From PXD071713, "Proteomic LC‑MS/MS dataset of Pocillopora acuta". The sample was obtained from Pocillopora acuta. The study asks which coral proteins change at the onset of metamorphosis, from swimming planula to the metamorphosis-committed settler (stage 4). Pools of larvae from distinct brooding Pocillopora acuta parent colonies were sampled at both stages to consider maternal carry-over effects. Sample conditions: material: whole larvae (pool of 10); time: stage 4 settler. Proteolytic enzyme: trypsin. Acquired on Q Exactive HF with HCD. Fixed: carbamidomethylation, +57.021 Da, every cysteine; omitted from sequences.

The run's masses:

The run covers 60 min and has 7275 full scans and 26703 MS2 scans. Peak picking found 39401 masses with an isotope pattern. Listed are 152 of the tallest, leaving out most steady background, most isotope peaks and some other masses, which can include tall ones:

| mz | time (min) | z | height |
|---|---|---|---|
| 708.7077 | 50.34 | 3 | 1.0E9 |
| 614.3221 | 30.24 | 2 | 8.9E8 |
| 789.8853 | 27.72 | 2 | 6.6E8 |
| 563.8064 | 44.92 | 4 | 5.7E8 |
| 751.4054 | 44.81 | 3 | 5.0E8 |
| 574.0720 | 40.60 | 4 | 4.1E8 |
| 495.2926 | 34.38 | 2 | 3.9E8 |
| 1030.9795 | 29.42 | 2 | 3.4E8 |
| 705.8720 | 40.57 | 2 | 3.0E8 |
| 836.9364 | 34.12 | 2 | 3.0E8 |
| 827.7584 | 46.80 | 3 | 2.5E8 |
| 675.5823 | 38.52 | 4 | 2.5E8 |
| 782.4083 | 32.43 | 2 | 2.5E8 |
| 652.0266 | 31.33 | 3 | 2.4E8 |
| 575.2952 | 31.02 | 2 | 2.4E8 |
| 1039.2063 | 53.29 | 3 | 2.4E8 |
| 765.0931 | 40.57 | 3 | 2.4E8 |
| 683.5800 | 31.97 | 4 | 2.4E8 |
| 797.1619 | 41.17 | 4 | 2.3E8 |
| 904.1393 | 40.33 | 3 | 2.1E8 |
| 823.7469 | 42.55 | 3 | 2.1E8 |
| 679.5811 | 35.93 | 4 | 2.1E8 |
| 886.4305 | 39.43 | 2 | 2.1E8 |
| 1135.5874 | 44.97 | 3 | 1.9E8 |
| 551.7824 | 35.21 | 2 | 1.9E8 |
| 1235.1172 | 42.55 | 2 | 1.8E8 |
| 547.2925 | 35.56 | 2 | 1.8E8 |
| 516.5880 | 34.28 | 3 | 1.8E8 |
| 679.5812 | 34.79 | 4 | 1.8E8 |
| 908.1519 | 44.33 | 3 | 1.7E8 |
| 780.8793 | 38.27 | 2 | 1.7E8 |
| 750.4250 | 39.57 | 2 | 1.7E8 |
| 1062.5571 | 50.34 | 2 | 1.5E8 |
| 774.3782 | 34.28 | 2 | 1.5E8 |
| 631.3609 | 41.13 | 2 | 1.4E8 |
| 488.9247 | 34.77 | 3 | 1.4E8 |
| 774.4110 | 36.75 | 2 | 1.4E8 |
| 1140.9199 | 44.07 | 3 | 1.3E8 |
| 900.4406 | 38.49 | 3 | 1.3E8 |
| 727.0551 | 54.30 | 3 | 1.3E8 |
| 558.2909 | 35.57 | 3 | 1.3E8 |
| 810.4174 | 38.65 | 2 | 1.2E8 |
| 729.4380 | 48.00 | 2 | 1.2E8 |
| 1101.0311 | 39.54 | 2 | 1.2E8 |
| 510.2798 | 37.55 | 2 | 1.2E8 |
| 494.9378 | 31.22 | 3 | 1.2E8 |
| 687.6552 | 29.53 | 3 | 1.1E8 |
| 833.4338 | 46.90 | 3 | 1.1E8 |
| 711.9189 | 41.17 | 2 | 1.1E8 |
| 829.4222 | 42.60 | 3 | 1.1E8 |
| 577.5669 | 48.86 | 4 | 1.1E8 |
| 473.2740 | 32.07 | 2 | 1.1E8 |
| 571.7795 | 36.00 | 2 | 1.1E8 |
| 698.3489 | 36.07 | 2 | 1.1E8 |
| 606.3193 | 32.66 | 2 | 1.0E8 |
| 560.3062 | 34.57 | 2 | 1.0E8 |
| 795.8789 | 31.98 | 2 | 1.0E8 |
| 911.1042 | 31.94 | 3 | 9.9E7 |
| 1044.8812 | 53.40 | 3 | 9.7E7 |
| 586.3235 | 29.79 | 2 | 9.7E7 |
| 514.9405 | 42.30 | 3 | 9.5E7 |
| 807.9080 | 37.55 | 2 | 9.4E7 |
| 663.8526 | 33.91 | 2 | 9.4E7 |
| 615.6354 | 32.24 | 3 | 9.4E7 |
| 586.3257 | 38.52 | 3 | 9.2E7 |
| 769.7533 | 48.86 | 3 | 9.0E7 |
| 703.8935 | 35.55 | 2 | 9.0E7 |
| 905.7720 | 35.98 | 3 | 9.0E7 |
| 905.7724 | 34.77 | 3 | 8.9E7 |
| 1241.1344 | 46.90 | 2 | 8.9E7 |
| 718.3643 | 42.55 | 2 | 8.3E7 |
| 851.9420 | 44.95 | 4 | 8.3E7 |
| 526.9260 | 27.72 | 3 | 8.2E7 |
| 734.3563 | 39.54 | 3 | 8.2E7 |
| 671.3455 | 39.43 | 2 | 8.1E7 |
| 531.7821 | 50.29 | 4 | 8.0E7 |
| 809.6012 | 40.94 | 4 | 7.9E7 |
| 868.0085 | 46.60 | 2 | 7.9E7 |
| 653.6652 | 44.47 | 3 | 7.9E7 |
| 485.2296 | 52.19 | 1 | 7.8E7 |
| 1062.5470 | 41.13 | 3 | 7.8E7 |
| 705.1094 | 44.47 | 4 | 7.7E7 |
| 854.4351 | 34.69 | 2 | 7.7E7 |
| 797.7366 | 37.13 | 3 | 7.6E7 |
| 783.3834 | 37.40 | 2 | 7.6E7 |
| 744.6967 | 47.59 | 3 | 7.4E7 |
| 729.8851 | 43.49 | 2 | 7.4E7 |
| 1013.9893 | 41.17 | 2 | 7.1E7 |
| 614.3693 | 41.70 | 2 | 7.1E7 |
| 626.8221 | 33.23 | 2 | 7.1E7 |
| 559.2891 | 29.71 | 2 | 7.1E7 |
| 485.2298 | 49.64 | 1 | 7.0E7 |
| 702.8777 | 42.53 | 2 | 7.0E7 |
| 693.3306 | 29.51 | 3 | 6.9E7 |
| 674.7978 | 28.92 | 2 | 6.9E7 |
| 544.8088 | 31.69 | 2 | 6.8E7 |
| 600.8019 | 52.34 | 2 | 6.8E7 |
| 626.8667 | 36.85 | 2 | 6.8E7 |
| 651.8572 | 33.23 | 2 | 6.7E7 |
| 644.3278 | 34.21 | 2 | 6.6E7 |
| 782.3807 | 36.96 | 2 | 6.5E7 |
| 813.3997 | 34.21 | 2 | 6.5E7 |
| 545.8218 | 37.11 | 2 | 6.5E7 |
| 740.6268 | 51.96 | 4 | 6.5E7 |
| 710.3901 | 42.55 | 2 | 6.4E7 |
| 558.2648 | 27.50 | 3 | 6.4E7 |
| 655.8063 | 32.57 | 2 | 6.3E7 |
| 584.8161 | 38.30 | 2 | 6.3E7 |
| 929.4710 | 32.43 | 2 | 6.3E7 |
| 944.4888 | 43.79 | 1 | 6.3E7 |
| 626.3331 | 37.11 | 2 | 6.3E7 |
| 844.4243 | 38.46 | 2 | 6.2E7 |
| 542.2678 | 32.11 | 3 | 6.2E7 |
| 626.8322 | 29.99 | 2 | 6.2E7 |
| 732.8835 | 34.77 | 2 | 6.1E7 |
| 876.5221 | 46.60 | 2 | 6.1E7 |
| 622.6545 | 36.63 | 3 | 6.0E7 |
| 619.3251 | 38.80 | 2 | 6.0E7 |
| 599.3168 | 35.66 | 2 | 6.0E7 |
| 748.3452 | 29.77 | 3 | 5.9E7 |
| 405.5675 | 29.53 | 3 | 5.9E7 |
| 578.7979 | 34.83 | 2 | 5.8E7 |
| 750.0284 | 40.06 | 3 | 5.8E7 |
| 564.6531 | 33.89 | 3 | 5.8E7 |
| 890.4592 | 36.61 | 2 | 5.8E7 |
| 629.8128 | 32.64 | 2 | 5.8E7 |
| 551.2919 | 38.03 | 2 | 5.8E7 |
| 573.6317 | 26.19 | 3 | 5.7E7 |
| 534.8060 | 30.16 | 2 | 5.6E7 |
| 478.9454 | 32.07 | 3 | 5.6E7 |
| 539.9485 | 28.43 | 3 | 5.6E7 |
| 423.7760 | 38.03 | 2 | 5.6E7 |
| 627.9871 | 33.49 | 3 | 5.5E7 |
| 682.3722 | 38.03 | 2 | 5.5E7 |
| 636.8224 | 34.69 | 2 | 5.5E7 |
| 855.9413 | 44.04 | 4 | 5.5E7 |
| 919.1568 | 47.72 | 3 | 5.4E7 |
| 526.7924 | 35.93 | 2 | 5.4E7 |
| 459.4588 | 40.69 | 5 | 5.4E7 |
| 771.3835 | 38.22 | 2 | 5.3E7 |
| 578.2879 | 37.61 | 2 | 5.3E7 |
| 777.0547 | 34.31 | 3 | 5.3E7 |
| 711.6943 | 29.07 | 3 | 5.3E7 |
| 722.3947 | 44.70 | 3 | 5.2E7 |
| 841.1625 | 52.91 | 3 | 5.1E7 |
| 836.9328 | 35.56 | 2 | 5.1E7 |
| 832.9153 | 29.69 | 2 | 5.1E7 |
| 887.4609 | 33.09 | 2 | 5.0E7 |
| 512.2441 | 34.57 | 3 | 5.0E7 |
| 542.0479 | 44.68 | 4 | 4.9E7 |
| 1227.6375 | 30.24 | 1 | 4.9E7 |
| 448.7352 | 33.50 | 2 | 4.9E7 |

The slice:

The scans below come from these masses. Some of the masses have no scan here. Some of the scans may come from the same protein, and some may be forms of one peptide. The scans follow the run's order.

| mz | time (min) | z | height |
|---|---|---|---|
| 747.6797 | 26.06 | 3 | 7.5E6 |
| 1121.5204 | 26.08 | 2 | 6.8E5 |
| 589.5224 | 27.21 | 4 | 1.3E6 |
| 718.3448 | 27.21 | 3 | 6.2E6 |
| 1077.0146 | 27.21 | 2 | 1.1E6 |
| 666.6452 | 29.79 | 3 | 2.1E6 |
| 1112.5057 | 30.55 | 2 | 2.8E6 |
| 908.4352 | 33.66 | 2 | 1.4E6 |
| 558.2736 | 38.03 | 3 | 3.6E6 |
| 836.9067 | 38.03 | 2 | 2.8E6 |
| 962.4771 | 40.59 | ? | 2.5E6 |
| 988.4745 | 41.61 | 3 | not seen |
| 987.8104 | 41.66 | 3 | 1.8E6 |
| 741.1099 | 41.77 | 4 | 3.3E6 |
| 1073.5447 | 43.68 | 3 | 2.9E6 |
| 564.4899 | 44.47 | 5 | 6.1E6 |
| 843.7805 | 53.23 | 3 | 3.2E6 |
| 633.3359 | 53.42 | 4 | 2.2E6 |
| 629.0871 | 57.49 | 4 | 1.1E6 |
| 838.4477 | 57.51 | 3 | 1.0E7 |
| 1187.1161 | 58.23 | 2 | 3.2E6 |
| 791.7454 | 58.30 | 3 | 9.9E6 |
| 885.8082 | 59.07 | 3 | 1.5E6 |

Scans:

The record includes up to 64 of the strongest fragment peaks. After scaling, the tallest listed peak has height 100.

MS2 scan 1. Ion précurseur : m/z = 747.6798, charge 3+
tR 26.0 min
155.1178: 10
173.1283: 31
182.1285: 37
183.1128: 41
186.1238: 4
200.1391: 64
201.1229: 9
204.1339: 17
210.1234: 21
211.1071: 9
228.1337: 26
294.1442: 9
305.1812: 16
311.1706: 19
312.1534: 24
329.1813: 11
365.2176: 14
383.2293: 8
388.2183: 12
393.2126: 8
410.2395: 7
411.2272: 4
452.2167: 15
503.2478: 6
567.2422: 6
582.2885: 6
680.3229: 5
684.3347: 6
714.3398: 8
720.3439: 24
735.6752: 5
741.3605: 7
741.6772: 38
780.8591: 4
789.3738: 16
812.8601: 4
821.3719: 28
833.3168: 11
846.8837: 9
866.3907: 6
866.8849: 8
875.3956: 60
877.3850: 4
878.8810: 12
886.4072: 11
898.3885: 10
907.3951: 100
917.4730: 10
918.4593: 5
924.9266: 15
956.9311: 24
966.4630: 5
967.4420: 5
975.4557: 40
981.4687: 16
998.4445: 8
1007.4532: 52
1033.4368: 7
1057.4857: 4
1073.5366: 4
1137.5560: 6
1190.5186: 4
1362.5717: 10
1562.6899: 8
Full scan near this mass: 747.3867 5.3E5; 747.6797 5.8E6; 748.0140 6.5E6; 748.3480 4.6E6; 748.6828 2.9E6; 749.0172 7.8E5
Fragment ions: [(204.1339, "y2 +GK"), (305.1812, "y3 +T"), (452.2167, "y4 +M[Oxidation]"), (567.2422, "y5 +D"), (680.3229, "y6 +L"), (981.4687, "y9 +PGF"), (684.3347, "y12 2+ +TER"), (741.3605, "y13 2+ +N"), (821.3719, "y14 2+ +C"), (878.8810, "y15 2+ +D"), (907.3951, "y16 2+ +G"), (956.9311, "y17 2+ +V"), (1007.4532, "y18 2+ +T"), (228.1337, "b2 +QV"), (329.1813, "b3 +T"), (186.1238, "y2-H2O"), (388.2183, "y4-CH4SO"), (503.2478, "y5-CH4SO"), (917.4730, "y9-CH4SO"), (789.3738, "y14-CH4SO 2+"), (812.8601, "y14-NH3 2+"), (846.8837, "y15-CH4SO 2+"), (875.3956, "y16-CH4SO 2+"), (898.3885, "y16-H2O 2+"), (924.9266, "y17-CH4SO 2+"), (975.4557, "y18-CH4SO 2+"), (998.4445, "y18-H2O 2+"), (210.1234, "b2-H2O"), (211.1071, "b2-NH3"), (311.1706, "b3-H2O"), (312.1534, "b3-NH3"), (410.2395, "b4-H2O"), (411.2272, "b4-NH3"), (582.2885, "b6-H2O"), (886.4072, "b16-H2O 2+"), (200.1391, "a2"), (741.6772, "prec-H2O 3+"), (173.1283, "VT-CO internal"), (183.1128, "VT-H2O internal"), (201.1229, "VT internal")]
Best match: QVTVGDCNTERPGFLDM[Oxidation]TGK
Match probability: 0.99

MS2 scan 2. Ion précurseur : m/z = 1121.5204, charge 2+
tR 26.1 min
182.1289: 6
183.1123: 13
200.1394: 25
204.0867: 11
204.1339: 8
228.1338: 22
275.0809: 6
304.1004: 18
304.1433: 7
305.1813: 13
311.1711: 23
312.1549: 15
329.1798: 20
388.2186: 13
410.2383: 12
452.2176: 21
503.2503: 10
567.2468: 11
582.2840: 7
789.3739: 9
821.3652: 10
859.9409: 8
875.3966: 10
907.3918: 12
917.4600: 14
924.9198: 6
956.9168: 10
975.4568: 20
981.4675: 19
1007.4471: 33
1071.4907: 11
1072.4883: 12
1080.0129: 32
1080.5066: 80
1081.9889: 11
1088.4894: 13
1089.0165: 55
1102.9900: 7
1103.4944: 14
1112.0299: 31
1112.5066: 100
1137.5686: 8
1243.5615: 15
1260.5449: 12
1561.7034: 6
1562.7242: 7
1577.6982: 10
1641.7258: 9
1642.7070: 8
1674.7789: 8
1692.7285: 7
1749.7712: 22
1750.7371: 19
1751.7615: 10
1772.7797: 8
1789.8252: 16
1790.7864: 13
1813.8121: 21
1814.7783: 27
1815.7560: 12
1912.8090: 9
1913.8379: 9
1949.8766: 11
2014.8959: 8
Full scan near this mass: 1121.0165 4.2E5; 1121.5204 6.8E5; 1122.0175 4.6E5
Fragment ions: [(204.1339, "y2 +GK"), (305.1813, "y3 +T"), (452.2176, "y4 +M[Oxidation]"), (567.2468, "y5 +D"), (981.4675, "y9"), (1137.5686, "y10 +R"), (1641.7258, "y14"), (821.3652, "y14 2+"), (1813.8121, "y16 +GD"), (907.3918, "y16 2+"), (956.9168, "y17 2+ +V"), (1007.4471, "y18 2+ +T"), (228.1338, "b2 +QV"), (329.1798, "b3 +T"), (1260.5449, "b11"), (1561.7034, "b14 +PGF"), (1674.7789, "b15 +L"), (1789.8252, "b16 +D"), (388.2186, "y4-CH4SO"), (789.3739, "y14-CH4SO 2+"), (1749.7712, "y16-CH4SO"), (875.3966, "y16-CH4SO 2+"), (975.4568, "y18-CH4SO 2+"), (311.1711, "b3-H2O"), (312.1549, "b3-NH3"), (410.2383, "b4-H2O"), (582.2840, "b6-H2O"), (1772.7797, "b16-NH3"), (200.1394, "a2"), (1089.0165, "prec-CH4SO 2+"), (1112.0299, "prec-H2O 2+"), (1112.5066, "prec-NH3 2+"), (275.0809, "CN internal")]
Best match: QVTVGDCNTERPGFLDM[Oxidation]TGK as its M+1 isotope
Match probability: 0.99

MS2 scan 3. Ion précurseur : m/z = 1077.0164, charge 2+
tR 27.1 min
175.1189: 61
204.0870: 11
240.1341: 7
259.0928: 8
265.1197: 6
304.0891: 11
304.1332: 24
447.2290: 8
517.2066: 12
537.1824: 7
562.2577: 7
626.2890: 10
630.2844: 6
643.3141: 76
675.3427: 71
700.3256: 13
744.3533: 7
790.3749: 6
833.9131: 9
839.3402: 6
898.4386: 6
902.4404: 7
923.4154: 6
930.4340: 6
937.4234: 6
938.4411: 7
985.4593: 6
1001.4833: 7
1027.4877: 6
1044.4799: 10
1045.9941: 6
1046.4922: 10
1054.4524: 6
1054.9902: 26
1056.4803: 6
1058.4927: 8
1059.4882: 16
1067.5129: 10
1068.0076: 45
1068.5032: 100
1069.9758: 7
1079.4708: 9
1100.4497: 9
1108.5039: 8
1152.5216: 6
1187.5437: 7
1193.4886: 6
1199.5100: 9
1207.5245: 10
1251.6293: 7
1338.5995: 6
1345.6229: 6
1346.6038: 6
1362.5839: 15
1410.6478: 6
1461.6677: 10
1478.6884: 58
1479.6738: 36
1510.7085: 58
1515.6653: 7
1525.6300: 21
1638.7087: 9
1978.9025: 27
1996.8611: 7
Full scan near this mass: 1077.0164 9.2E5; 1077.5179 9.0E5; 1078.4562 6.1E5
Fragment ions: [(175.1189, "y1 +R"), (562.2577, "y5"), (675.3427, "y6 +I"), (790.3749, "y7 +D"), (937.4234, "y8 +F"), (1152.5216, "y11 +GGT"), (1510.7085, "y15"), (643.3141, "b7"), (744.3533, "b8 +T"), (902.4404, "b10 +AS"), (1001.4833, "b11 +V"), (1478.6884, "b16"), (1978.9025, "b21"), (626.2890, "b7-NH3"), (1345.6229, "b15-H2O"), (1461.6677, "b16-NH3"), (1068.0076, "prec-H2O 2+"), (1068.5032, "prec-NH3 2+")]
Best match: RGTGGVDTASVGGTFDISNADR
Match probability: 0.90

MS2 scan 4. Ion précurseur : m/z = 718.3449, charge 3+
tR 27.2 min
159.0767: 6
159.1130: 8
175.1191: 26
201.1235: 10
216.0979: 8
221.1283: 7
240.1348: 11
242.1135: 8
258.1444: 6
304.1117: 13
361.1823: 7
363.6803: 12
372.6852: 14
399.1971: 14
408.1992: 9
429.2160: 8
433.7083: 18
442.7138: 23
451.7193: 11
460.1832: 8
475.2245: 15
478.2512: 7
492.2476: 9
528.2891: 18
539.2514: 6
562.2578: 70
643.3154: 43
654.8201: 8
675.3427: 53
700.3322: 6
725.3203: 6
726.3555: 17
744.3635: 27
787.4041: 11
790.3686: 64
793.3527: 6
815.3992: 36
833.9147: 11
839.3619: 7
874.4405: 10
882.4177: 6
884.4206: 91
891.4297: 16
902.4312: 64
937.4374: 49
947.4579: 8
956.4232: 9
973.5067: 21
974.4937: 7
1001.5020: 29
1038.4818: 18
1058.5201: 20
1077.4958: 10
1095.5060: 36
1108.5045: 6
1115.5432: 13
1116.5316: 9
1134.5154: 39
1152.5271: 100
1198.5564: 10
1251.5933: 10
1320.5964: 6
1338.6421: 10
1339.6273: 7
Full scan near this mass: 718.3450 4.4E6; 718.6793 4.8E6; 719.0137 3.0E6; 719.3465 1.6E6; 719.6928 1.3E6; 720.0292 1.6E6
The same neutral mass as scan 3, at another charge and at about the same time. The peaks in common include scan 3's b10, b11, y1, y5, y6, y7, y8 and y11.
Fragment ions: [(175.1191, "y1 +R"), (361.1823, "y3 +AD"), (475.2245, "y4 +N"), (562.2578, "y5 +S"), (675.3427, "y6 +I"), (790.3686, "y7 +D"), (937.4374, "y8 +F"), (1038.4818, "y9 +T"), (1095.5060, "y10 +G"), (1152.5271, "y11 +G"), (1251.5933, "y12 +V"), (429.2160, "b5"), (528.2891, "b6 +V"), (643.3154, "b7 +D"), (744.3635, "b8 +T"), (372.6852, "b8 2+"), (815.3992, "b9 +A"), (408.1992, "b9 2+"), (902.4312, "b10 +S"), (451.7193, "b10 2+"), (1001.5020, "b11 +V"), (1058.5201, "b12 +G"), (1115.5432, "b13 +G"), (1077.4958, "y10-H2O"), (539.2514, "y10-H2O 2+"), (1134.5154, "y11-H2O"), (882.4177, "y18-H2O 2+"), (726.3555, "b8-H2O"), (363.6803, "b8-H2O 2+"), (399.1971, "b9-H2O 2+"), (884.4206, "b10-H2O"), (442.7138, "b10-H2O 2+"), (492.2476, "b11-H2O 2+"), (787.4041, "a9"), (874.4405, "a10"), (973.5067, "a11"), (159.0767, "GT internal"), (201.1235, "IS internal"), (216.0979, "GTG internal"), (240.1348, "ASV-H2O internal"), (258.1444, "ASV internal")]
Best match: RGTGGVDTASVGGTFDISNADR
Match probability: 0.99

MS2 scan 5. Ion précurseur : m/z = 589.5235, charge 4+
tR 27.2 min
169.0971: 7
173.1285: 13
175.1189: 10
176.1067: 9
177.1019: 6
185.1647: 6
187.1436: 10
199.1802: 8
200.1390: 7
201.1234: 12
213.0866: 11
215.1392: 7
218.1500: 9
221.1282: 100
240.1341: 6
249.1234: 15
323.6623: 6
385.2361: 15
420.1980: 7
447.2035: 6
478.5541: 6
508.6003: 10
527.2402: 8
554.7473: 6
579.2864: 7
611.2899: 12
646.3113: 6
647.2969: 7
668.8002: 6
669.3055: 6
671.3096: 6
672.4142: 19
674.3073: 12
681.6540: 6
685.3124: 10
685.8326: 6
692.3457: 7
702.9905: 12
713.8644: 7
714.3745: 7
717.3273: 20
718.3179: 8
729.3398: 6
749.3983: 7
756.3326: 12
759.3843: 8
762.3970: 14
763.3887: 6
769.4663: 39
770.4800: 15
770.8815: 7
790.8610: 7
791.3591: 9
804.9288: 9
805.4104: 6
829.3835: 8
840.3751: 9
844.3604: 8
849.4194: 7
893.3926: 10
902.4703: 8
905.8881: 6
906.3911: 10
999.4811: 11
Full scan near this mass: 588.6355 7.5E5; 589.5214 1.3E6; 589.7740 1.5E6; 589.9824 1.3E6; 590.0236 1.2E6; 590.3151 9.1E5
Fragment ions: [(218.1500, "y2 +AK"), (756.3326, "y6"), (893.3926, "y7 +H"), (447.2035, "y7 2+"), (554.7473, "y9 2+ +SQ"), (611.2899, "y10 2+ +L"), (668.8002, "y11 2+ +D"), (717.3273, "y12 2+ +P"), (478.5541, "y12 3+"), (790.8610, "y13 2+ +F"), (905.8881, "y15 2+ +DD"), (702.9905, "y18 3+ +PAK"), (249.1234, "b2 +TF"), (200.1390, "y2-H2O"), (201.1234, "y2-NH3"), (579.2864, "y10-CH4SO 2+"), (221.1282, "a2"), (669.3055, "y11 2+ isotope"), (791.3591, "y13 2+ isotope"), (906.3911, "y15 2+ isotope")]
Best match: TFPAKDDFPDLSQHNNYM[Oxidation]AK
Match probability: 0.99

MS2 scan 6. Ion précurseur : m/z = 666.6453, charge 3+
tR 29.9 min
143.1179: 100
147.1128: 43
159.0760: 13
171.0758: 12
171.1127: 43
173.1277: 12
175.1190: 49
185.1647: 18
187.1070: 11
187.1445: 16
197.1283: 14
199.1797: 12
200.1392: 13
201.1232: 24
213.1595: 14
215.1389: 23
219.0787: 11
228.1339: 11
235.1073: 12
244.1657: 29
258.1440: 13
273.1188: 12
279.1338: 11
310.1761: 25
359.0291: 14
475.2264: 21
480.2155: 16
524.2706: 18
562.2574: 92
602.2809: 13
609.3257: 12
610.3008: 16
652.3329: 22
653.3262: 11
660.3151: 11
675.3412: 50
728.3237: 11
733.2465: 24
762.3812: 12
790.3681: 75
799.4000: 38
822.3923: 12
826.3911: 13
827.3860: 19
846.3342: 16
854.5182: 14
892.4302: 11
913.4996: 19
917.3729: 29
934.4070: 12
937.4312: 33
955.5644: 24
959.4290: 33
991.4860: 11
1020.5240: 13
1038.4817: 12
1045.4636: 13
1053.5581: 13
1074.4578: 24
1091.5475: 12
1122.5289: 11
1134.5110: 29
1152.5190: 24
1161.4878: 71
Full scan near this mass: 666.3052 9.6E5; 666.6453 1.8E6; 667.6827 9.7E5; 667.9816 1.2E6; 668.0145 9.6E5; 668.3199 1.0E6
Fragment ions: [(175.1190, "y1 +R"), (475.2264, "y4 +NAD"), (562.2574, "y5 +S"), (675.3412, "y6 +I"), (790.3681, "y7 +D"), (937.4312, "y8 +F"), (1038.4817, "y9 +T"), (1152.5190, "y11 +GG"), (159.0760, "b2 +GT"), (273.1188, "b4 +GG"), (1134.5110, "y11-H2O"), (728.3237, "b9-H2O"), (827.3860, "b10-H2O"), (258.1440, "ASV internal")]
Best match: GTGGVDTASVGGTFDISNADR as its M+1 isotope
Match probability: 0.99

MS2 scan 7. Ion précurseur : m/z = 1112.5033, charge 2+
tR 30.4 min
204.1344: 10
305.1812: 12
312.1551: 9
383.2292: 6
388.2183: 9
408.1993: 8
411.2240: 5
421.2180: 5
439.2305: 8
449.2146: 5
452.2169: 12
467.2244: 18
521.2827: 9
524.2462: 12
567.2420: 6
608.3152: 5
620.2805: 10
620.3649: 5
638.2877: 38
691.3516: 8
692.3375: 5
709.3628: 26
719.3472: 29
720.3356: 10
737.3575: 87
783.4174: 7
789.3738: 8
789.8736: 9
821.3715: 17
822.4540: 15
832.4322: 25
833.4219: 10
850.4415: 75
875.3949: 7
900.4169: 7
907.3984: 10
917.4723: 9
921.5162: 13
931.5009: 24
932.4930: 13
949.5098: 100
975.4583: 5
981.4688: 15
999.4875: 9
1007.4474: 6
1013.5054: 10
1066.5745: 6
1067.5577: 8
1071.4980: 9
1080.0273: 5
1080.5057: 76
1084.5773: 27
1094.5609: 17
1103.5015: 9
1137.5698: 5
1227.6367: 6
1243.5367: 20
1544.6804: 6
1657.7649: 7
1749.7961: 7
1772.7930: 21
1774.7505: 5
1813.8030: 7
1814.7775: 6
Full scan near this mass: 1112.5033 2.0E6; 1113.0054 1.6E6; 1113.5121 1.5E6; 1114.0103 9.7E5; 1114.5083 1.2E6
Against scan 1, this peptide measures about 17.03 Da lighter. Recurring here: scan 1's y2, y3, y4, y5, y9, y14 2+, y16 2+ and y18 2+. Moved by the same mass: scan 1's b3 to 312.1551.
Fragment ions: [(204.1344, "y2 +GK"), (305.1812, "y3 +T"), (452.2169, "y4 +M[Oxidation]"), (567.2420, "y5 +D"), (981.4688, "y9"), (1137.5698, "y10 +R"), (821.3715, "y14 2+"), (907.3984, "y16 2+ +GD"), (1007.4474, "y18 2+ +TV"), (312.1551, "b3 +[Gln->pyro-Glu]-QVT"), (411.2240, "b4 +V"), (1243.5367, "b11"), (1544.6804, "b14 +PGF"), (1657.7649, "b15 +L"), (1772.7930, "b16 +D"), (388.2183, "y4-CH4SO"), (917.4723, "y9-CH4SO"), (789.3738, "y14-CH4SO 2+"), (1749.7961, "y16-CH4SO"), (875.3949, "y16-CH4SO 2+"), (975.4583, "y18-CH4SO 2+"), (383.2292, "a4"), (1080.5057, "prec-CH4SO 2+"), (1103.5015, "prec-H2O 2+"), (789.8736, "y14-CH4SO 2+ isotope")]
Best match: [Gln->pyro-Glu]-QVTVGDCNTERPGFLDM[Oxidation]TGK
Match probability: 0.99

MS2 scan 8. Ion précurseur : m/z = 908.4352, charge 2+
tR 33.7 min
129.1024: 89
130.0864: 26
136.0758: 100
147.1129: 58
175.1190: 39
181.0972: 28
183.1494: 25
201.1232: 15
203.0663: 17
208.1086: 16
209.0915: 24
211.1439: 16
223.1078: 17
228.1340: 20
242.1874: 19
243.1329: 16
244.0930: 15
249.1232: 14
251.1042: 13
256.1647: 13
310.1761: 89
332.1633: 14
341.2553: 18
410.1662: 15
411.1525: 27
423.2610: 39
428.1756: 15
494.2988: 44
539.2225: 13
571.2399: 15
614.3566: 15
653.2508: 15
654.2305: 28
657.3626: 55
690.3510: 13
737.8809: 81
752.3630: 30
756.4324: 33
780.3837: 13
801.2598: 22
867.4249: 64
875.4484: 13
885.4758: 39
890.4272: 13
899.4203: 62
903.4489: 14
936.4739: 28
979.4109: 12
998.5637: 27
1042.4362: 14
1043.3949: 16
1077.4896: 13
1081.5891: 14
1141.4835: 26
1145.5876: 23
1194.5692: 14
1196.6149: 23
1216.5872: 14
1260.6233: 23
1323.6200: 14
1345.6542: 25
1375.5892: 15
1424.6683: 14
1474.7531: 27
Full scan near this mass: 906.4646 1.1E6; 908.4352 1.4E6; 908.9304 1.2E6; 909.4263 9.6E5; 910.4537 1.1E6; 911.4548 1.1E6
Fragment ions: [(147.1129, "y1 +K"), (310.1761, "y2 +Y"), (423.2610, "y3 +L"), (494.2988, "y4 +A"), (657.3626, "y5 +Y"), (756.4324, "y6 +V"), (885.4758, "y7 +E"), (998.5637, "y8 +L"), (1145.5876, "y9 +M[Oxidation]"), (1260.6233, "y10 +D"), (752.3630, "y12 2+ +DQ"), (428.1756, "b4"), (129.1024, "y1-H2O"), (130.0864, "y1-NH3"), (1081.5891, "y9-CH4SO"), (208.1086, "b2-H2O"), (209.0915, "b2-NH3"), (410.1662, "b4-H2O"), (411.1525, "b4-NH3"), (653.2508, "b6-H2O"), (654.2305, "b6-NH3"), (1043.3949, "b9-NH3"), (1141.4835, "b10-H2O"), (1375.5892, "b12-H2O"), (899.4203, "prec-H2O 2+"), (203.0663, "SD internal"), (243.1329, "LE internal"), (244.0930, "DQ internal"), (136.0758, "Y immonium")]
Best match: QPSDQDM[Oxidation]LEVYALYK
Match probability: 0.90

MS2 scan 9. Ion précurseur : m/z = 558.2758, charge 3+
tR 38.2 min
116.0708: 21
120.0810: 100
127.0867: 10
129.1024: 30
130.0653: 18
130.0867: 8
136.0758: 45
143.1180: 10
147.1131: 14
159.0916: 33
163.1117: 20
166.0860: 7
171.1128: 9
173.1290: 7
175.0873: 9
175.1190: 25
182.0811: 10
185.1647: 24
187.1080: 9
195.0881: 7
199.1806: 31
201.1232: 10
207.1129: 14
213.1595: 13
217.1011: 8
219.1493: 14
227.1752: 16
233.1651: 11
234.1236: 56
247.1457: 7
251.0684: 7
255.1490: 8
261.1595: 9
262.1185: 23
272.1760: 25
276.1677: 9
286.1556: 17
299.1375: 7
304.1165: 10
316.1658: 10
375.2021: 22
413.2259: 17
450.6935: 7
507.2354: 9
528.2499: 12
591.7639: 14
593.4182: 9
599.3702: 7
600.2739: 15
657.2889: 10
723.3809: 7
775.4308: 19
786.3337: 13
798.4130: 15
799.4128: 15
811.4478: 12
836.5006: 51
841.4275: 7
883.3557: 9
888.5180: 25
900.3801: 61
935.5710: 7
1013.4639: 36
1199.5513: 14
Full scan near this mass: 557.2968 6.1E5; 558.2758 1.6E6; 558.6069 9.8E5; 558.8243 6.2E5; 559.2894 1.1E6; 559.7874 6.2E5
Fragment ions: [(175.1190, "y1 +R"), (276.1677, "y2 +T"), (413.2259, "y3 +H"), (207.1129, "y3 2+"), (528.2499, "y4 +D"), (657.2889, "y5 +E"), (786.3337, "y6 +E"), (900.3801, "y7 +N"), (450.6935, "y7 2+"), (1013.4639, "y8 +I"), (507.2354, "y8 2+"), (1199.5513, "y9 +W"), (600.2739, "y9 2+"), (262.1185, "b2 +NF"), (375.2021, "b3 +L"), (883.3557, "y7-NH3"), (591.7639, "y9-NH3 2+"), (234.1236, "a2"), (185.1647, "LV-CO internal"), (213.1595, "LV internal"), (233.1651, "FL-CO internal"), (261.1595, "FL internal"), (286.1556, "VW internal"), (120.0810, "F immonium"), (159.0916, "W immonium")]
Best match: NFLVWINEEDHTR
Match probability: 0.99

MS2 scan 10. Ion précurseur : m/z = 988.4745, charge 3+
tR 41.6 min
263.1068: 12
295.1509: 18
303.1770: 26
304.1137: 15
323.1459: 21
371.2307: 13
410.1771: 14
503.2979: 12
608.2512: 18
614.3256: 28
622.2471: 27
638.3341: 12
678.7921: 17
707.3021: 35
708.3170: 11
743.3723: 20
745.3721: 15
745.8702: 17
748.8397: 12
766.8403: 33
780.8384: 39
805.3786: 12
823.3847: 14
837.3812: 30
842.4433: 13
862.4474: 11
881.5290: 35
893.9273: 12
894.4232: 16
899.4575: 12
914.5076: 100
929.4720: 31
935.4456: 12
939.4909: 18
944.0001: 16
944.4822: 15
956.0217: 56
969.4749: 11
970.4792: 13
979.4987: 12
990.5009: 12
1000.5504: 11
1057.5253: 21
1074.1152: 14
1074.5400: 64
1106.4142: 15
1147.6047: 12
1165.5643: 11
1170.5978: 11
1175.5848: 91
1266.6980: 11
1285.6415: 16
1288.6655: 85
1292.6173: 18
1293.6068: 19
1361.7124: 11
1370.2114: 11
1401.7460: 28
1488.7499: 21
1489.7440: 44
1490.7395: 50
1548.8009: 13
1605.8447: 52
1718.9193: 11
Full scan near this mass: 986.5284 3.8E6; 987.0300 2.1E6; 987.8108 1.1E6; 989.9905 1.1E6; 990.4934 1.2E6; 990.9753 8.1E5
Fragment ions: [(503.2979, "y5"), (914.5076, "y9"), (1074.5400, "y10 +C"), (1175.5848, "y11 +T"), (1288.6655, "y12 +L"), (1401.7460, "y13 +I"), (1548.8009, "y14 +F"), (1605.8447, "y15 +G"), (1718.9193, "y16 +L"), (323.1459, "b4"), (410.1771, "b5 +S"), (622.2471, "b11 2+"), (678.7921, "b12 2+ +L"), (707.3021, "b13 2+ +G"), (780.8384, "b14 2+ +F"), (837.3812, "b15 2+ +I"), (893.9273, "b16 2+ +L"), (1057.5253, "y10-NH3"), (935.4456, "b17-H2O 2+"), (295.1509, "a4"), (894.4232, "b16 2+ isotope")]
Best match: GAGHSFM[Oxidation]WSEHLGFILTCPSNLGTGLR as its M+2 isotope
Match probability: 0.90

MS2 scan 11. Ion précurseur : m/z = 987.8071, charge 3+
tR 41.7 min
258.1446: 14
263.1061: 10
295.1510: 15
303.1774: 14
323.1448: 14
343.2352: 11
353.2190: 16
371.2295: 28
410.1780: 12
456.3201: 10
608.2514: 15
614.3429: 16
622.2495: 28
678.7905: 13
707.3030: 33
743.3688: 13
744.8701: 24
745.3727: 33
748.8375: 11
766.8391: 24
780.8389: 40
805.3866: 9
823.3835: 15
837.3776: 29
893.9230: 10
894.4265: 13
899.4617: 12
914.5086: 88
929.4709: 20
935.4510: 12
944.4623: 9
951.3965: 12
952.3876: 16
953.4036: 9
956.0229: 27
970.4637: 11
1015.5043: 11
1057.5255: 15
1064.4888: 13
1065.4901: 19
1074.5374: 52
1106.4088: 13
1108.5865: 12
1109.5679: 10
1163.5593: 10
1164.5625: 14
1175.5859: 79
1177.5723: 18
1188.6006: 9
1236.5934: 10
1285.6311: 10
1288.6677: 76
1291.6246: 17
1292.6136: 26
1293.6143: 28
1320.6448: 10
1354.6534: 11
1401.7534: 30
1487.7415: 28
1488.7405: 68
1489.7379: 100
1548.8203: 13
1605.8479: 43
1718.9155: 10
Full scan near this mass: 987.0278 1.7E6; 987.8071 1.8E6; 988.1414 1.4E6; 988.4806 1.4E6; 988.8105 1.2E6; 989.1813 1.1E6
Fragment ions: [(914.5086, "y9"), (1074.5374, "y10 +C"), (1175.5859, "y11 +T"), (1288.6677, "y12 +L"), (1401.7534, "y13 +I"), (1548.8203, "y14 +F"), (1605.8479, "y15 +G"), (1718.9155, "y16 +L"), (323.1448, "b4"), (410.1780, "b5 +S"), (622.2495, "b11 2+"), (678.7905, "b12 2+ +L"), (707.3030, "b13 2+ +G"), (780.8389, "b14 2+ +F"), (837.3776, "b15 2+ +I"), (893.9230, "b16 2+ +L"), (935.4510, "b17-H2O 2+"), (295.1510, "a4"), (894.4265, "b16 2+ isotope")]
Best match: GAGHSFM[Oxidation]WSEHLGFILTCPSNLGTGLR
Match probability: 0.90

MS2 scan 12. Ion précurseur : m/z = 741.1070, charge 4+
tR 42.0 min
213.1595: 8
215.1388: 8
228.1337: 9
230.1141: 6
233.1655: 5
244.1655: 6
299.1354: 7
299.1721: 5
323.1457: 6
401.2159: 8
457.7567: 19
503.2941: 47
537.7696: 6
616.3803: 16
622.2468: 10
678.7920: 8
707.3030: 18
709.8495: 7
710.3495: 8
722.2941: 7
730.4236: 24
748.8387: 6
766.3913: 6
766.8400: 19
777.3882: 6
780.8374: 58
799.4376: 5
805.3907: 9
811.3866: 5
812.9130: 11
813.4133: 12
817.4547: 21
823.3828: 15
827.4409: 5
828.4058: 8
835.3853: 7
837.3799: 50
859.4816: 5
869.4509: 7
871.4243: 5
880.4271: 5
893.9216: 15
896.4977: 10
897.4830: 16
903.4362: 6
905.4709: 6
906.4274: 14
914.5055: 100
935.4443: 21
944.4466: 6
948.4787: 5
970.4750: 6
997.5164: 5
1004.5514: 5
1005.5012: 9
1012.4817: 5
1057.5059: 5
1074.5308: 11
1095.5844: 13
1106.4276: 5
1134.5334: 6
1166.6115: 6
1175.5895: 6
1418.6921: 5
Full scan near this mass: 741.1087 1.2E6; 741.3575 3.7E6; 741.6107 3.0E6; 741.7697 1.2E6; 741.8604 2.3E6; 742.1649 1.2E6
Same neutral mass as scan 11, in a different charge state and at about the same time. Recurring here: scan 11's b12 2+, b13 2+, b14 2+, b15 2+, b16 2+, y9, y10 and y11.
Fragment ions: [(503.2941, "y5"), (616.3803, "y6 +L"), (730.4236, "y7 +N"), (817.4547, "y8 +S"), (914.5055, "y9 +P"), (457.7567, "y9 2+"), (1074.5308, "y10 +C"), (537.7696, "y10 2+"), (1175.5895, "y11 +T"), (880.4271, "y23 3+"), (323.1457, "b4"), (1106.4276, "b10"), (622.2468, "b11 2+ +H"), (678.7920, "b12 2+ +L"), (707.3030, "b13 2+ +G"), (780.8374, "b14 2+ +F"), (837.3799, "b15 2+ +I"), (893.9216, "b16 2+ +L"), (944.4466, "b17 2+ +T"), (799.4376, "y8-H2O"), (896.4977, "y9-H2O"), (897.4830, "y9-NH3"), (1057.5059, "y10-NH3"), (935.4443, "b17-H2O 2+"), (215.1388, "LT internal"), (228.1337, "NL internal"), (299.1354, "PSN internal")]
Best match: GAGHSFM[Oxidation]WSEHLGFILTCPSNLGTGLR
Match probability: 0.98

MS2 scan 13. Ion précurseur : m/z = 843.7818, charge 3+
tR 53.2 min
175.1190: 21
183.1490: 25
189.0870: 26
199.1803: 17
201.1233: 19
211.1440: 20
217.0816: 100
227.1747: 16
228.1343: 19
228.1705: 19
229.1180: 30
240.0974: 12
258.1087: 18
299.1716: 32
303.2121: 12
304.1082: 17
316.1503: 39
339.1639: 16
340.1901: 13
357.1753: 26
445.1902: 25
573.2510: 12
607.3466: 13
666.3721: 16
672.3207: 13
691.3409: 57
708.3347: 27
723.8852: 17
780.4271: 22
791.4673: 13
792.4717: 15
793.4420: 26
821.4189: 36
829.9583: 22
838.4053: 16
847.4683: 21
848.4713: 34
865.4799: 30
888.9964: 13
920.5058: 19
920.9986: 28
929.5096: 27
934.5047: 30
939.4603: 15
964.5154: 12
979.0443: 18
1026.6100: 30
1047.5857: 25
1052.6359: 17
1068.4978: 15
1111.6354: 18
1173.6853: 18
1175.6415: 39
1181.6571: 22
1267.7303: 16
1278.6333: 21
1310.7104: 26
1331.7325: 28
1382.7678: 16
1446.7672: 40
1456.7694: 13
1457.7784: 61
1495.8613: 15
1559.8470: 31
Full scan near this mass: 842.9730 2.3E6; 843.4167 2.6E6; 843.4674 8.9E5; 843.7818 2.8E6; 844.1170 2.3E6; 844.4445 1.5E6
Fragment ions: [(175.1190, "y1 +R"), (303.2121, "y2 +K"), (708.3347, "y5 +EM[Oxidation]E"), (821.4189, "y6 +I"), (934.5047, "y7 +L"), (1047.5857, "y8 +L"), (1175.6415, "y9 +Q"), (1331.7325, "y11 +GV"), (666.3721, "y11 2+"), (1446.7672, "y12 +D"), (723.8852, "y12 2+"), (1559.8470, "y13 +I"), (780.4271, "y13 2+"), (829.9583, "y14 2+ +V"), (865.4799, "y15 2+ +A"), (929.5096, "y16 2+ +Q"), (979.0443, "y17 2+ +V"), (217.0816, "b2 +SE"), (316.1503, "b3 +V"), (445.1902, "b4 +E"), (573.2510, "b5 +Q"), (672.3207, "b6 +V"), (1267.7303, "y11-CH4SO"), (1382.7678, "y12-CH4SO"), (920.5058, "y16-H2O 2+"), (920.9986, "y16-NH3 2+"), (189.0870, "a2"), (199.1803, "LL-CO internal"), (201.1233, "EV-CO internal"), (227.1747, "LL internal"), (228.1343, "QV internal"), (229.1180, "EV internal"), (240.0974, "EQ-H2O internal"), (258.1087, "EQ internal"), (299.1716, "VQA internal"), (339.1639, "VEQ-H2O internal"), (357.1753, "VEQ internal")]
Best match: SEVEQVQAVIDGVQLLIEM[Oxidation]EKR
Match probability: 0.99

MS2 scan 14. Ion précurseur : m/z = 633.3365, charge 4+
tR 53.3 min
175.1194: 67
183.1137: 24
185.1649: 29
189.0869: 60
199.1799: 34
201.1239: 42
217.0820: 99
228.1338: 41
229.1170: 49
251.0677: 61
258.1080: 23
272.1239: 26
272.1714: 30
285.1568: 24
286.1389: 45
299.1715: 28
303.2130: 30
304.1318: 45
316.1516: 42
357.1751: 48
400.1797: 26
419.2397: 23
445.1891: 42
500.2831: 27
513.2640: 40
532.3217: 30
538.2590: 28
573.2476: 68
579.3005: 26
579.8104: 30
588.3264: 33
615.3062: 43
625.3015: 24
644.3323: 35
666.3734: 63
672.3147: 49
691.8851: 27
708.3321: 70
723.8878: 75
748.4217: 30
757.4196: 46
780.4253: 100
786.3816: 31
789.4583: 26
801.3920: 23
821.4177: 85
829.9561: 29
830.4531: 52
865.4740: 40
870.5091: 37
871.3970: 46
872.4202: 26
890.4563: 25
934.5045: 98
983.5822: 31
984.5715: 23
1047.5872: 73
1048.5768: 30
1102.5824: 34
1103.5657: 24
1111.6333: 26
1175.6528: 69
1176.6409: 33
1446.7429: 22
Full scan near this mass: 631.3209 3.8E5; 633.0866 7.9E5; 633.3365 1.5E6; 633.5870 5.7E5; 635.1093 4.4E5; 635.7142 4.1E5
Fragment ions: [(175.1194, "y1 +R"), (303.2130, "y2 +K"), (579.3005, "y4 +M[Oxidation]E"), (708.3321, "y5 +E"), (821.4177, "y6 +I"), (934.5045, "y7 +L"), (1047.5872, "y8 +L"), (1175.6528, "y9 +Q"), (588.3264, "y9 2+"), (666.3734, "y11 2+ +GV"), (1446.7429, "y12 +D"), (723.8878, "y12 2+"), (780.4253, "y13 2+ +I"), (829.9561, "y14 2+ +V"), (865.4740, "y15 2+ +A"), (217.0820, "b2 +SE"), (316.1516, "b3 +V"), (445.1891, "b4 +E"), (573.2476, "b5 +Q"), (672.3147, "b6 +V"), (644.3323, "y5-CH4SO"), (757.4196, "y6-CH4SO"), (870.5091, "y7-CH4SO"), (983.5822, "y8-CH4SO"), (579.8104, "y9-NH3 2+"), (691.8851, "y12-CH4SO 2+"), (189.0869, "a2"), (201.1239, "EV-CO internal"), (228.1338, "QV internal"), (229.1170, "EV internal"), (258.1080, "EQ internal"), (272.1239, "DGV internal"), (285.1568, "GVQ internal"), (286.1389, "IDG internal"), (299.1715, "VQA internal"), (357.1751, "VEQ internal"), (400.1797, "DGVQ internal"), (830.4531, "y14 2+ isotope")]
Best match: SEVEQVQAVIDGVQLLIEM[Oxidation]EKR as its M+1 isotope
Match probability: 0.98

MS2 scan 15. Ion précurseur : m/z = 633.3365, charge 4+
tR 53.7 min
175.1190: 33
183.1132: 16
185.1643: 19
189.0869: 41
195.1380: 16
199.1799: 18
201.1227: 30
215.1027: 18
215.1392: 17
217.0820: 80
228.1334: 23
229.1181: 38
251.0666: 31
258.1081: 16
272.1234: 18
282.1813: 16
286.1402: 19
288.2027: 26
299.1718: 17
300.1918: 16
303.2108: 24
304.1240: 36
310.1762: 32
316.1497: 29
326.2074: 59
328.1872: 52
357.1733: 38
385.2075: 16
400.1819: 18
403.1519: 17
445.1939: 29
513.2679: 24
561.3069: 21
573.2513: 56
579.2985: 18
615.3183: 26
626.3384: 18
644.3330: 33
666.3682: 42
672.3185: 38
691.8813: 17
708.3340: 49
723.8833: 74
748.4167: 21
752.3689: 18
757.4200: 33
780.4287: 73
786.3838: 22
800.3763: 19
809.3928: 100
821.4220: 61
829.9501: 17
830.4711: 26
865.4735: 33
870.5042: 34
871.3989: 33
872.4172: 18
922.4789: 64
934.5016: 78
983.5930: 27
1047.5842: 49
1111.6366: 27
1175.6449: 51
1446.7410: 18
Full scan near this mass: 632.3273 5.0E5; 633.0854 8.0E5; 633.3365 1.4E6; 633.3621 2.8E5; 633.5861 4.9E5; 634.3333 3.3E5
Fragment ions: [(175.1190, "y1 +R"), (303.2108, "y2 +K"), (579.2985, "y4 +M[Oxidation]E"), (708.3340, "y5 +E"), (821.4220, "y6 +I"), (934.5016, "y7 +L"), (1047.5842, "y8 +L"), (1175.6449, "y9 +Q"), (666.3682, "y11 2+ +GV"), (1446.7410, "y12 +D"), (723.8833, "y12 2+"), (780.4287, "y13 2+ +I"), (829.9501, "y14 2+ +V"), (865.4735, "y15 2+ +A"), (217.0820, "b2 +SE"), (316.1497, "b3 +V"), (445.1939, "b4 +E"), (573.2513, "b5 +Q"), (672.3185, "b6 +V"), (800.3763, "b7 +Q"), (644.3330, "y5-CH4SO"), (757.4200, "y6-CH4SO"), (870.5042, "y7-CH4SO"), (983.5930, "y8-CH4SO"), (691.8813, "y12-CH4SO 2+"), (189.0869, "a2"), (201.1227, "EV-CO internal"), (228.1334, "QV internal"), (229.1181, "EV internal"), (258.1081, "EQ internal"), (272.1234, "DGV internal"), (286.1402, "IDG internal"), (299.1718, "VQA internal"), (328.1872, "VID internal"), (357.1733, "VEQ internal"), (385.2075, "VIDG internal"), (400.1819, "DGVQ internal")]
Best match: SEVEQVQAVIDGVQLLIEM[Oxidation]EKR as its M+1 isotope
Match probability: 0.99

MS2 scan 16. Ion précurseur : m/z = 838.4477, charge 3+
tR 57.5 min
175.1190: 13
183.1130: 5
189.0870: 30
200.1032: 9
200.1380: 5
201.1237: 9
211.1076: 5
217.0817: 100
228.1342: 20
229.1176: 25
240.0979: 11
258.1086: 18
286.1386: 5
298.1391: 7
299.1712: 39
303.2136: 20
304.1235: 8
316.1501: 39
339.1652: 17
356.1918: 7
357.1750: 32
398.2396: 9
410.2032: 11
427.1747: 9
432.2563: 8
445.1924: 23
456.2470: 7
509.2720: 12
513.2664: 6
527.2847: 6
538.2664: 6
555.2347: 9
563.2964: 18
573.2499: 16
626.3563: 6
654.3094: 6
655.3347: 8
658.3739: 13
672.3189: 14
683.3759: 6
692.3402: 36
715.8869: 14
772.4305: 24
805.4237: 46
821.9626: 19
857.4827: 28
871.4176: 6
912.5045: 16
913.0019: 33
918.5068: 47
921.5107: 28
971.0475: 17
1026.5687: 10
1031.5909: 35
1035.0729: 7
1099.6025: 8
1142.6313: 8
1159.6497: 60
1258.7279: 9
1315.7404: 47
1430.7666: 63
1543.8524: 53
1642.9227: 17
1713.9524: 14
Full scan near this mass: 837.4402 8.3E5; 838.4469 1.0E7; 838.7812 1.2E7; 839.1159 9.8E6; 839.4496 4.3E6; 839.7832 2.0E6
Against scan 13, the neutral mass is about 16.00 Da lighter. Recurring here: that scan's b2, b3, b4, b5, b6, y1 and y2. Moved by the same mass: scan 13's y5 to 692.3402, y6 to 805.4237, y7 to 918.5068, y8 to 1031.5909, y9 to 1159.6497.
Fragment ions: [(175.1190, "y1 +R"), (303.2136, "y2 +K"), (432.2563, "y3 +E"), (563.2964, "y4 +M"), (692.3402, "y5 +E"), (805.4237, "y6 +I"), (918.5068, "y7 +L"), (1031.5909, "y8 +L"), (1159.6497, "y9 +Q"), (1258.7279, "y10 +V"), (1315.7404, "y11 +G"), (658.3739, "y11 2+"), (1430.7666, "y12 +D"), (715.8869, "y12 2+"), (1543.8524, "y13 +I"), (772.4305, "y13 2+"), (1642.9227, "y14 +V"), (821.9626, "y14 2+"), (1713.9524, "y15 +A"), (857.4827, "y15 2+"), (921.5107, "y16 2+ +Q"), (971.0475, "y17 2+ +V"), (1035.0729, "y18 2+ +Q"), (1099.6025, "y19 2+ +E"), (217.0817, "b2 +SE"), (316.1501, "b3 +V"), (445.1924, "b4 +E"), (573.2499, "b5 +Q"), (672.3189, "b6 +V"), (871.4176, "b8 +QA"), (1142.6313, "y9-NH3"), (912.5045, "y16-H2O 2+"), (913.0019, "y16-NH3 2+"), (1026.5687, "y18-NH3 2+"), (298.1391, "b3-H2O"), (555.2347, "b5-H2O"), (654.3094, "b6-H2O"), (189.0870, "a2"), (200.1032, "QA internal"), (200.1380, "QV-CO internal"), (201.1237, "EV-CO internal"), (211.1076, "EV-H2O internal"), (228.1342, "QV internal"), (229.1176, "EV internal"), (240.0979, "EQ-H2O internal"), (258.1086, "EQ internal"), (286.1386, "IDG internal"), (299.1712, "VQA internal"), (339.1652, "VEQ-H2O internal"), (356.1918, "QVQ internal"), (357.1750, "VEQ internal"), (398.2396, "VQAV internal"), (456.2470, "VEQV internal")]
Best match: SEVEQVQAVIDGVQLLIEMEKR
Match probability: 0.99

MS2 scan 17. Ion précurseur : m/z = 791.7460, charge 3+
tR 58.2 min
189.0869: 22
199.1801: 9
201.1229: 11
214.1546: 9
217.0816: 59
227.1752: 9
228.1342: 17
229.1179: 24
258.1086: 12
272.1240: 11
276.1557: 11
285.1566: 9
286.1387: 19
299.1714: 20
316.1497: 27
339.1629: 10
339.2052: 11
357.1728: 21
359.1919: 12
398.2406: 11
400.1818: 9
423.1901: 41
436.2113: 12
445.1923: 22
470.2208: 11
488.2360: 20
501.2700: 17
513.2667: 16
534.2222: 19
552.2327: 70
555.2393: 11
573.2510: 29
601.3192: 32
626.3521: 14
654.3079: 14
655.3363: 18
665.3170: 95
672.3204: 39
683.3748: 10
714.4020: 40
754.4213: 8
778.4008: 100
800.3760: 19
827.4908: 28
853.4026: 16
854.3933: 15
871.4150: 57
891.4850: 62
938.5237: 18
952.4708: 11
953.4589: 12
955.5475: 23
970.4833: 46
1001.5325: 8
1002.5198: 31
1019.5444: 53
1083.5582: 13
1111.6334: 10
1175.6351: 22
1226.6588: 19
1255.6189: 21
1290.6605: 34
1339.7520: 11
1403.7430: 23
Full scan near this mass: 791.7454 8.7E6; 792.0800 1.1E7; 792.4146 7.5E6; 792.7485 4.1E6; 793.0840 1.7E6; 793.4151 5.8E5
Compared with scan 13, the neutral mass is about 156.11 Da lighter. Shared peaks include scan 13's b2, b3, b4, b5 and b6. Shifted by that mass: that scan's y5 to 552.2327 (y4 here), y6 to 665.3170 (y5 here), y7 to 778.4008 (y6 here), y8 to 891.4850 (y7 here), y9 to 1019.5444 (y8 here).
Fragment ions: [(276.1557, "y2 +EK"), (423.1901, "y3 +M[Oxidation]"), (552.2327, "y4 +E"), (665.3170, "y5 +I"), (778.4008, "y6 +L"), (891.4850, "y7 +L"), (1019.5444, "y8 +Q"), (1175.6351, "y10 +GV"), (1290.6605, "y11 +D"), (1403.7430, "y12 +I"), (217.0816, "b2 +SE"), (316.1497, "b3 +V"), (445.1923, "b4 +E"), (573.2510, "b5 +Q"), (672.3204, "b6 +V"), (800.3760, "b7 +Q"), (871.4150, "b8 +A"), (970.4833, "b9 +V"), (1083.5582, "b10 +I"), (1255.6189, "b12 +DG"), (359.1919, "y3-CH4SO"), (488.2360, "y4-CH4SO"), (534.2222, "y4-H2O"), (601.3192, "y5-CH4SO"), (714.4020, "y6-CH4SO"), (827.4908, "y7-CH4SO"), (955.5475, "y8-CH4SO"), (1001.5325, "y8-H2O"), (1002.5198, "y8-NH3"), (501.2700, "y8-H2O 2+"), (1111.6334, "y10-CH4SO"), (1226.6588, "y11-CH4SO"), (1339.7520, "y12-CH4SO"), (555.2393, "b5-H2O"), (654.3079, "b6-H2O"), (853.4026, "b8-H2O"), (854.3933, "b8-NH3"), (952.4708, "b9-H2O"), (953.4589, "b9-NH3"), (189.0869, "a2"), (199.1801, "LL-CO internal"), (201.1229, "EV-CO internal"), (227.1752, "LL internal"), (228.1342, "QV internal"), (229.1179, "EV internal"), (258.1086, "EQ internal"), (272.1240, "DGV internal"), (285.1566, "GVQ internal"), (286.1387, "IDG internal"), (299.1714, "VQA internal"), (398.2406, "VQAV internal"), (400.1818, "DGVQ internal")]
Best match: SEVEQVQAVIDGVQLLIEM[Oxidation]EK
Match probability: 0.99

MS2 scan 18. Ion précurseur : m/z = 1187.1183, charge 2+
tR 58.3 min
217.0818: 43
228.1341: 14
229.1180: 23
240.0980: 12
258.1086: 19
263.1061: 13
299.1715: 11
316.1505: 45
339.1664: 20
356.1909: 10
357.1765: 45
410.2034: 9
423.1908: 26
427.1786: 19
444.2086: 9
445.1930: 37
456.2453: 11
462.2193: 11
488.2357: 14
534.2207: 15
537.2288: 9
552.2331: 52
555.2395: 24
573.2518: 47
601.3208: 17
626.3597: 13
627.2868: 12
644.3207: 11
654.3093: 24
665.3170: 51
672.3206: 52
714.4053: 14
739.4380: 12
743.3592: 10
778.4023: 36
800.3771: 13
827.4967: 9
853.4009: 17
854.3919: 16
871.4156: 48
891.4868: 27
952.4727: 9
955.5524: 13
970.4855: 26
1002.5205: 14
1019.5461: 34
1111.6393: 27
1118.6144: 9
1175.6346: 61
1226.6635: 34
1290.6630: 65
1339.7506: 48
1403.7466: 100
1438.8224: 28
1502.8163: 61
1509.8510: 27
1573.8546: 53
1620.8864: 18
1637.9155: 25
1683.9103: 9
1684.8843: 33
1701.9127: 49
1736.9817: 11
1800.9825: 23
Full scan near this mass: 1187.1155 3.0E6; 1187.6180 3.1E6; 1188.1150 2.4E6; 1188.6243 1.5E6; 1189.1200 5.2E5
Same neutral mass as scan 17, at another charge and at about the same time. Recurring here: that scan's y4, y5, y6, y7, y8, y10, y11 and y12.
Fragment ions: [(423.1908, "y3 +M[Oxidation]EK"), (552.2331, "y4 +E"), (665.3170, "y5 +I"), (778.4023, "y6 +L"), (891.4868, "y7 +L"), (1019.5461, "y8 +Q"), (1118.6144, "y9 +V"), (1175.6346, "y10 +G"), (1290.6630, "y11 +D"), (1403.7466, "y12 +I"), (1502.8163, "y13 +V"), (1573.8546, "y14 +A"), (1701.9127, "y15 +Q"), (1800.9825, "y16 +V"), (217.0818, "b2 +SE"), (316.1505, "b3 +V"), (445.1930, "b4 +E"), (573.2518, "b5 +Q"), (672.3206, "b6 +V"), (800.3771, "b7 +Q"), (871.4156, "b8 +A"), (970.4855, "b9 +V"), (488.2357, "y4-CH4SO"), (534.2207, "y4-H2O"), (601.3208, "y5-CH4SO"), (714.4053, "y6-CH4SO"), (955.5524, "y8-CH4SO"), (1002.5205, "y8-NH3"), (1111.6393, "y10-CH4SO"), (1226.6635, "y11-CH4SO"), (1339.7506, "y12-CH4SO"), (1438.8224, "y13-CH4SO"), (1509.8510, "y14-CH4SO"), (1637.9155, "y15-CH4SO"), (1683.9103, "y15-H2O"), (1684.8843, "y15-NH3"), (1736.9817, "y16-CH4SO"), (427.1786, "b4-H2O"), (555.2395, "b5-H2O"), (654.3093, "b6-H2O"), (853.4009, "b8-H2O"), (854.3919, "b8-NH3"), (952.4727, "b9-H2O"), (228.1341, "QV internal"), (229.1180, "EV internal"), (240.0980, "EQ-H2O internal"), (258.1086, "EQ internal"), (299.1715, "VQA internal"), (339.1664, "VEQ-H2O internal"), (356.1909, "QVQ internal"), (357.1765, "VEQ internal"), (456.2453, "VEQV internal")]
Best match: SEVEQVQAVIDGVQLLIEM[Oxidation]EK
Match probability: 0.99

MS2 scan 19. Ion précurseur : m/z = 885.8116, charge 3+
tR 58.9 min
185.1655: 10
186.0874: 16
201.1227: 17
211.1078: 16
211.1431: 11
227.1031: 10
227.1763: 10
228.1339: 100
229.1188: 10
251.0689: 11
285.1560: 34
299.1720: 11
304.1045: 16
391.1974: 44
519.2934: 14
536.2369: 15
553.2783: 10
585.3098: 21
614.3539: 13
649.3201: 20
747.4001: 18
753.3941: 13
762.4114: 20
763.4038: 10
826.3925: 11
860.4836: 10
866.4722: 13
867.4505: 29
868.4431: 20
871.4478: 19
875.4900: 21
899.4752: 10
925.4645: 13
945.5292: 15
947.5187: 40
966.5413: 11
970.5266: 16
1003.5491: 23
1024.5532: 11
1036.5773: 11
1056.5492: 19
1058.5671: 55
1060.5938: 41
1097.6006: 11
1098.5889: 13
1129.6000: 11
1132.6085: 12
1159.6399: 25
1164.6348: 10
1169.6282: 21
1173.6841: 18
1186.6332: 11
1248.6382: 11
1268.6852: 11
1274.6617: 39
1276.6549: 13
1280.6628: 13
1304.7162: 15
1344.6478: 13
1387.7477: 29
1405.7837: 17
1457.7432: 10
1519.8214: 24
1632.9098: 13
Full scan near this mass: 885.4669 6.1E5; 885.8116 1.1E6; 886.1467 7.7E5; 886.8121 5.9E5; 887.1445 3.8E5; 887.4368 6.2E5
Fragment ions: [(536.2369, "y4"), (649.3201, "y5 +I"), (762.4114, "y6 +L"), (875.4900, "y7 +L"), (1003.5491, "y8 +Q"), (1159.6399, "y10 +GV"), (1274.6617, "y11 +D"), (1387.7477, "y12 +I"), (614.3539, "b6"), (871.4478, "b8 +EQ"), (970.5266, "b9 +V"), (1098.5889, "b10 +Q"), (1169.6282, "b11 +A"), (585.3098, "b11 2+"), (1268.6852, "b12 +V"), (947.5187, "b18 2+"), (1060.5938, "b20 2+ +LI"), (285.1560, "GVQ internal"), (299.1720, "VQA internal")]
Best match: LGKSEVEQVQAVIDGVQLLIEMEK
Match probability: 0.99

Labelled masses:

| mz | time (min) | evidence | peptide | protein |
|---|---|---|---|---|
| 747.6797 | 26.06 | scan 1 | QVTVGDCNTERPGFLDM[Oxidation]TGK | ACB domain-containing protein (A0AAU9WT36) |
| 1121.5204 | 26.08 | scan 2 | QVTVGDCNTERPGFLDM[Oxidation]TGK as its M+1 isotope | ACB domain-containing protein (A0AAU9WT36) |
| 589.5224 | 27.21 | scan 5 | TFPAKDDFPDLSQHNNYM[Oxidation]AK | creatine kinase (A0A3M6TTQ9) |
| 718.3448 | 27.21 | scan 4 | RGTGGVDTASVGGTFDISNADR | creatine kinase (A0A3M6TTQ9) |
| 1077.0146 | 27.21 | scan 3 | RGTGGVDTASVGGTFDISNADR | creatine kinase (A0A3M6TTQ9) |
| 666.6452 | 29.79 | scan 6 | GTGGVDTASVGGTFDISNADR as its M+1 isotope | creatine kinase (A0A3M6TTQ9) |
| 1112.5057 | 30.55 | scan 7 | [Gln->pyro-Glu]-QVTVGDCNTERPGFLDM[Oxidation]TGK | ACB domain-containing protein (A0AAU9WT36) |
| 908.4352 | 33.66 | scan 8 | QPSDQDM[Oxidation]LEVYALYK | ACB domain-containing protein (A0AAU9WT36) |
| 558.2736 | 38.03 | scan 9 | NFLVWINEEDHTR | creatine kinase (A0A3M6TTQ9) |
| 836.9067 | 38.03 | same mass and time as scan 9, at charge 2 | NFLVWINEEDHTR | creatine kinase (A0A3M6TTQ9) |
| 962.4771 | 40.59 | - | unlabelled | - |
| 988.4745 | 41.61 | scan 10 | GAGHSFM[Oxidation]WSEHLGFILTCPSNLGTGLR as its M+2 isotope | creatine kinase (A0A3M6TTQ9) |
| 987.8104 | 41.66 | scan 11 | GAGHSFM[Oxidation]WSEHLGFILTCPSNLGTGLR | creatine kinase (A0A3M6TTQ9) |
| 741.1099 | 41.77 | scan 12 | GAGHSFM[Oxidation]WSEHLGFILTCPSNLGTGLR | creatine kinase (A0A3M6TTQ9) |
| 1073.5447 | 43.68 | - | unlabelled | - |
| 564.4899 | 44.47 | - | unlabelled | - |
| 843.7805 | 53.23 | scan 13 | SEVEQVQAVIDGVQLLIEM[Oxidation]EKR | creatine kinase (A0A3M6TTQ9) |
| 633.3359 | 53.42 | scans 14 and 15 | SEVEQVQAVIDGVQLLIEM[Oxidation]EKR as its M+1 isotope | creatine kinase (A0A3M6TTQ9) |
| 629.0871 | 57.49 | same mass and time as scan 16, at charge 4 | SEVEQVQAVIDGVQLLIEMEKR | creatine kinase (A0A3M6TTQ9) |
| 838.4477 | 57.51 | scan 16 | SEVEQVQAVIDGVQLLIEMEKR | creatine kinase (A0A3M6TTQ9) |
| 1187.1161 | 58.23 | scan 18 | SEVEQVQAVIDGVQLLIEM[Oxidation]EK | creatine kinase (A0A3M6TTQ9) |
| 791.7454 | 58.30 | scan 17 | SEVEQVQAVIDGVQLLIEM[Oxidation]EK | creatine kinase (A0A3M6TTQ9) |
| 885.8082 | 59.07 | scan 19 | LGKSEVEQVQAVIDGVQLLIEMEK | creatine kinase (A0A3M6TTQ9) |

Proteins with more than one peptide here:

- Scans 1, 2, 7 and 8: 2 peptides of ACB domain-containing protein (PMEA_00011354, A0AAU9WT36, Pocillopora meandrina). These scans cover residues 13-47 of its 62 residues.
- Scans 3, 4, 5, 6, 9, 10, 11, 12, 13, 14, 15, 16, 17, 18 and 19: 8 peptides of creatine kinase (pdam_00009166, A0A3M6TTQ9, Pocillopora damicornis). These scans cover residues 10-29, 220-232, 262-288 and 317-363 of its 376 residues.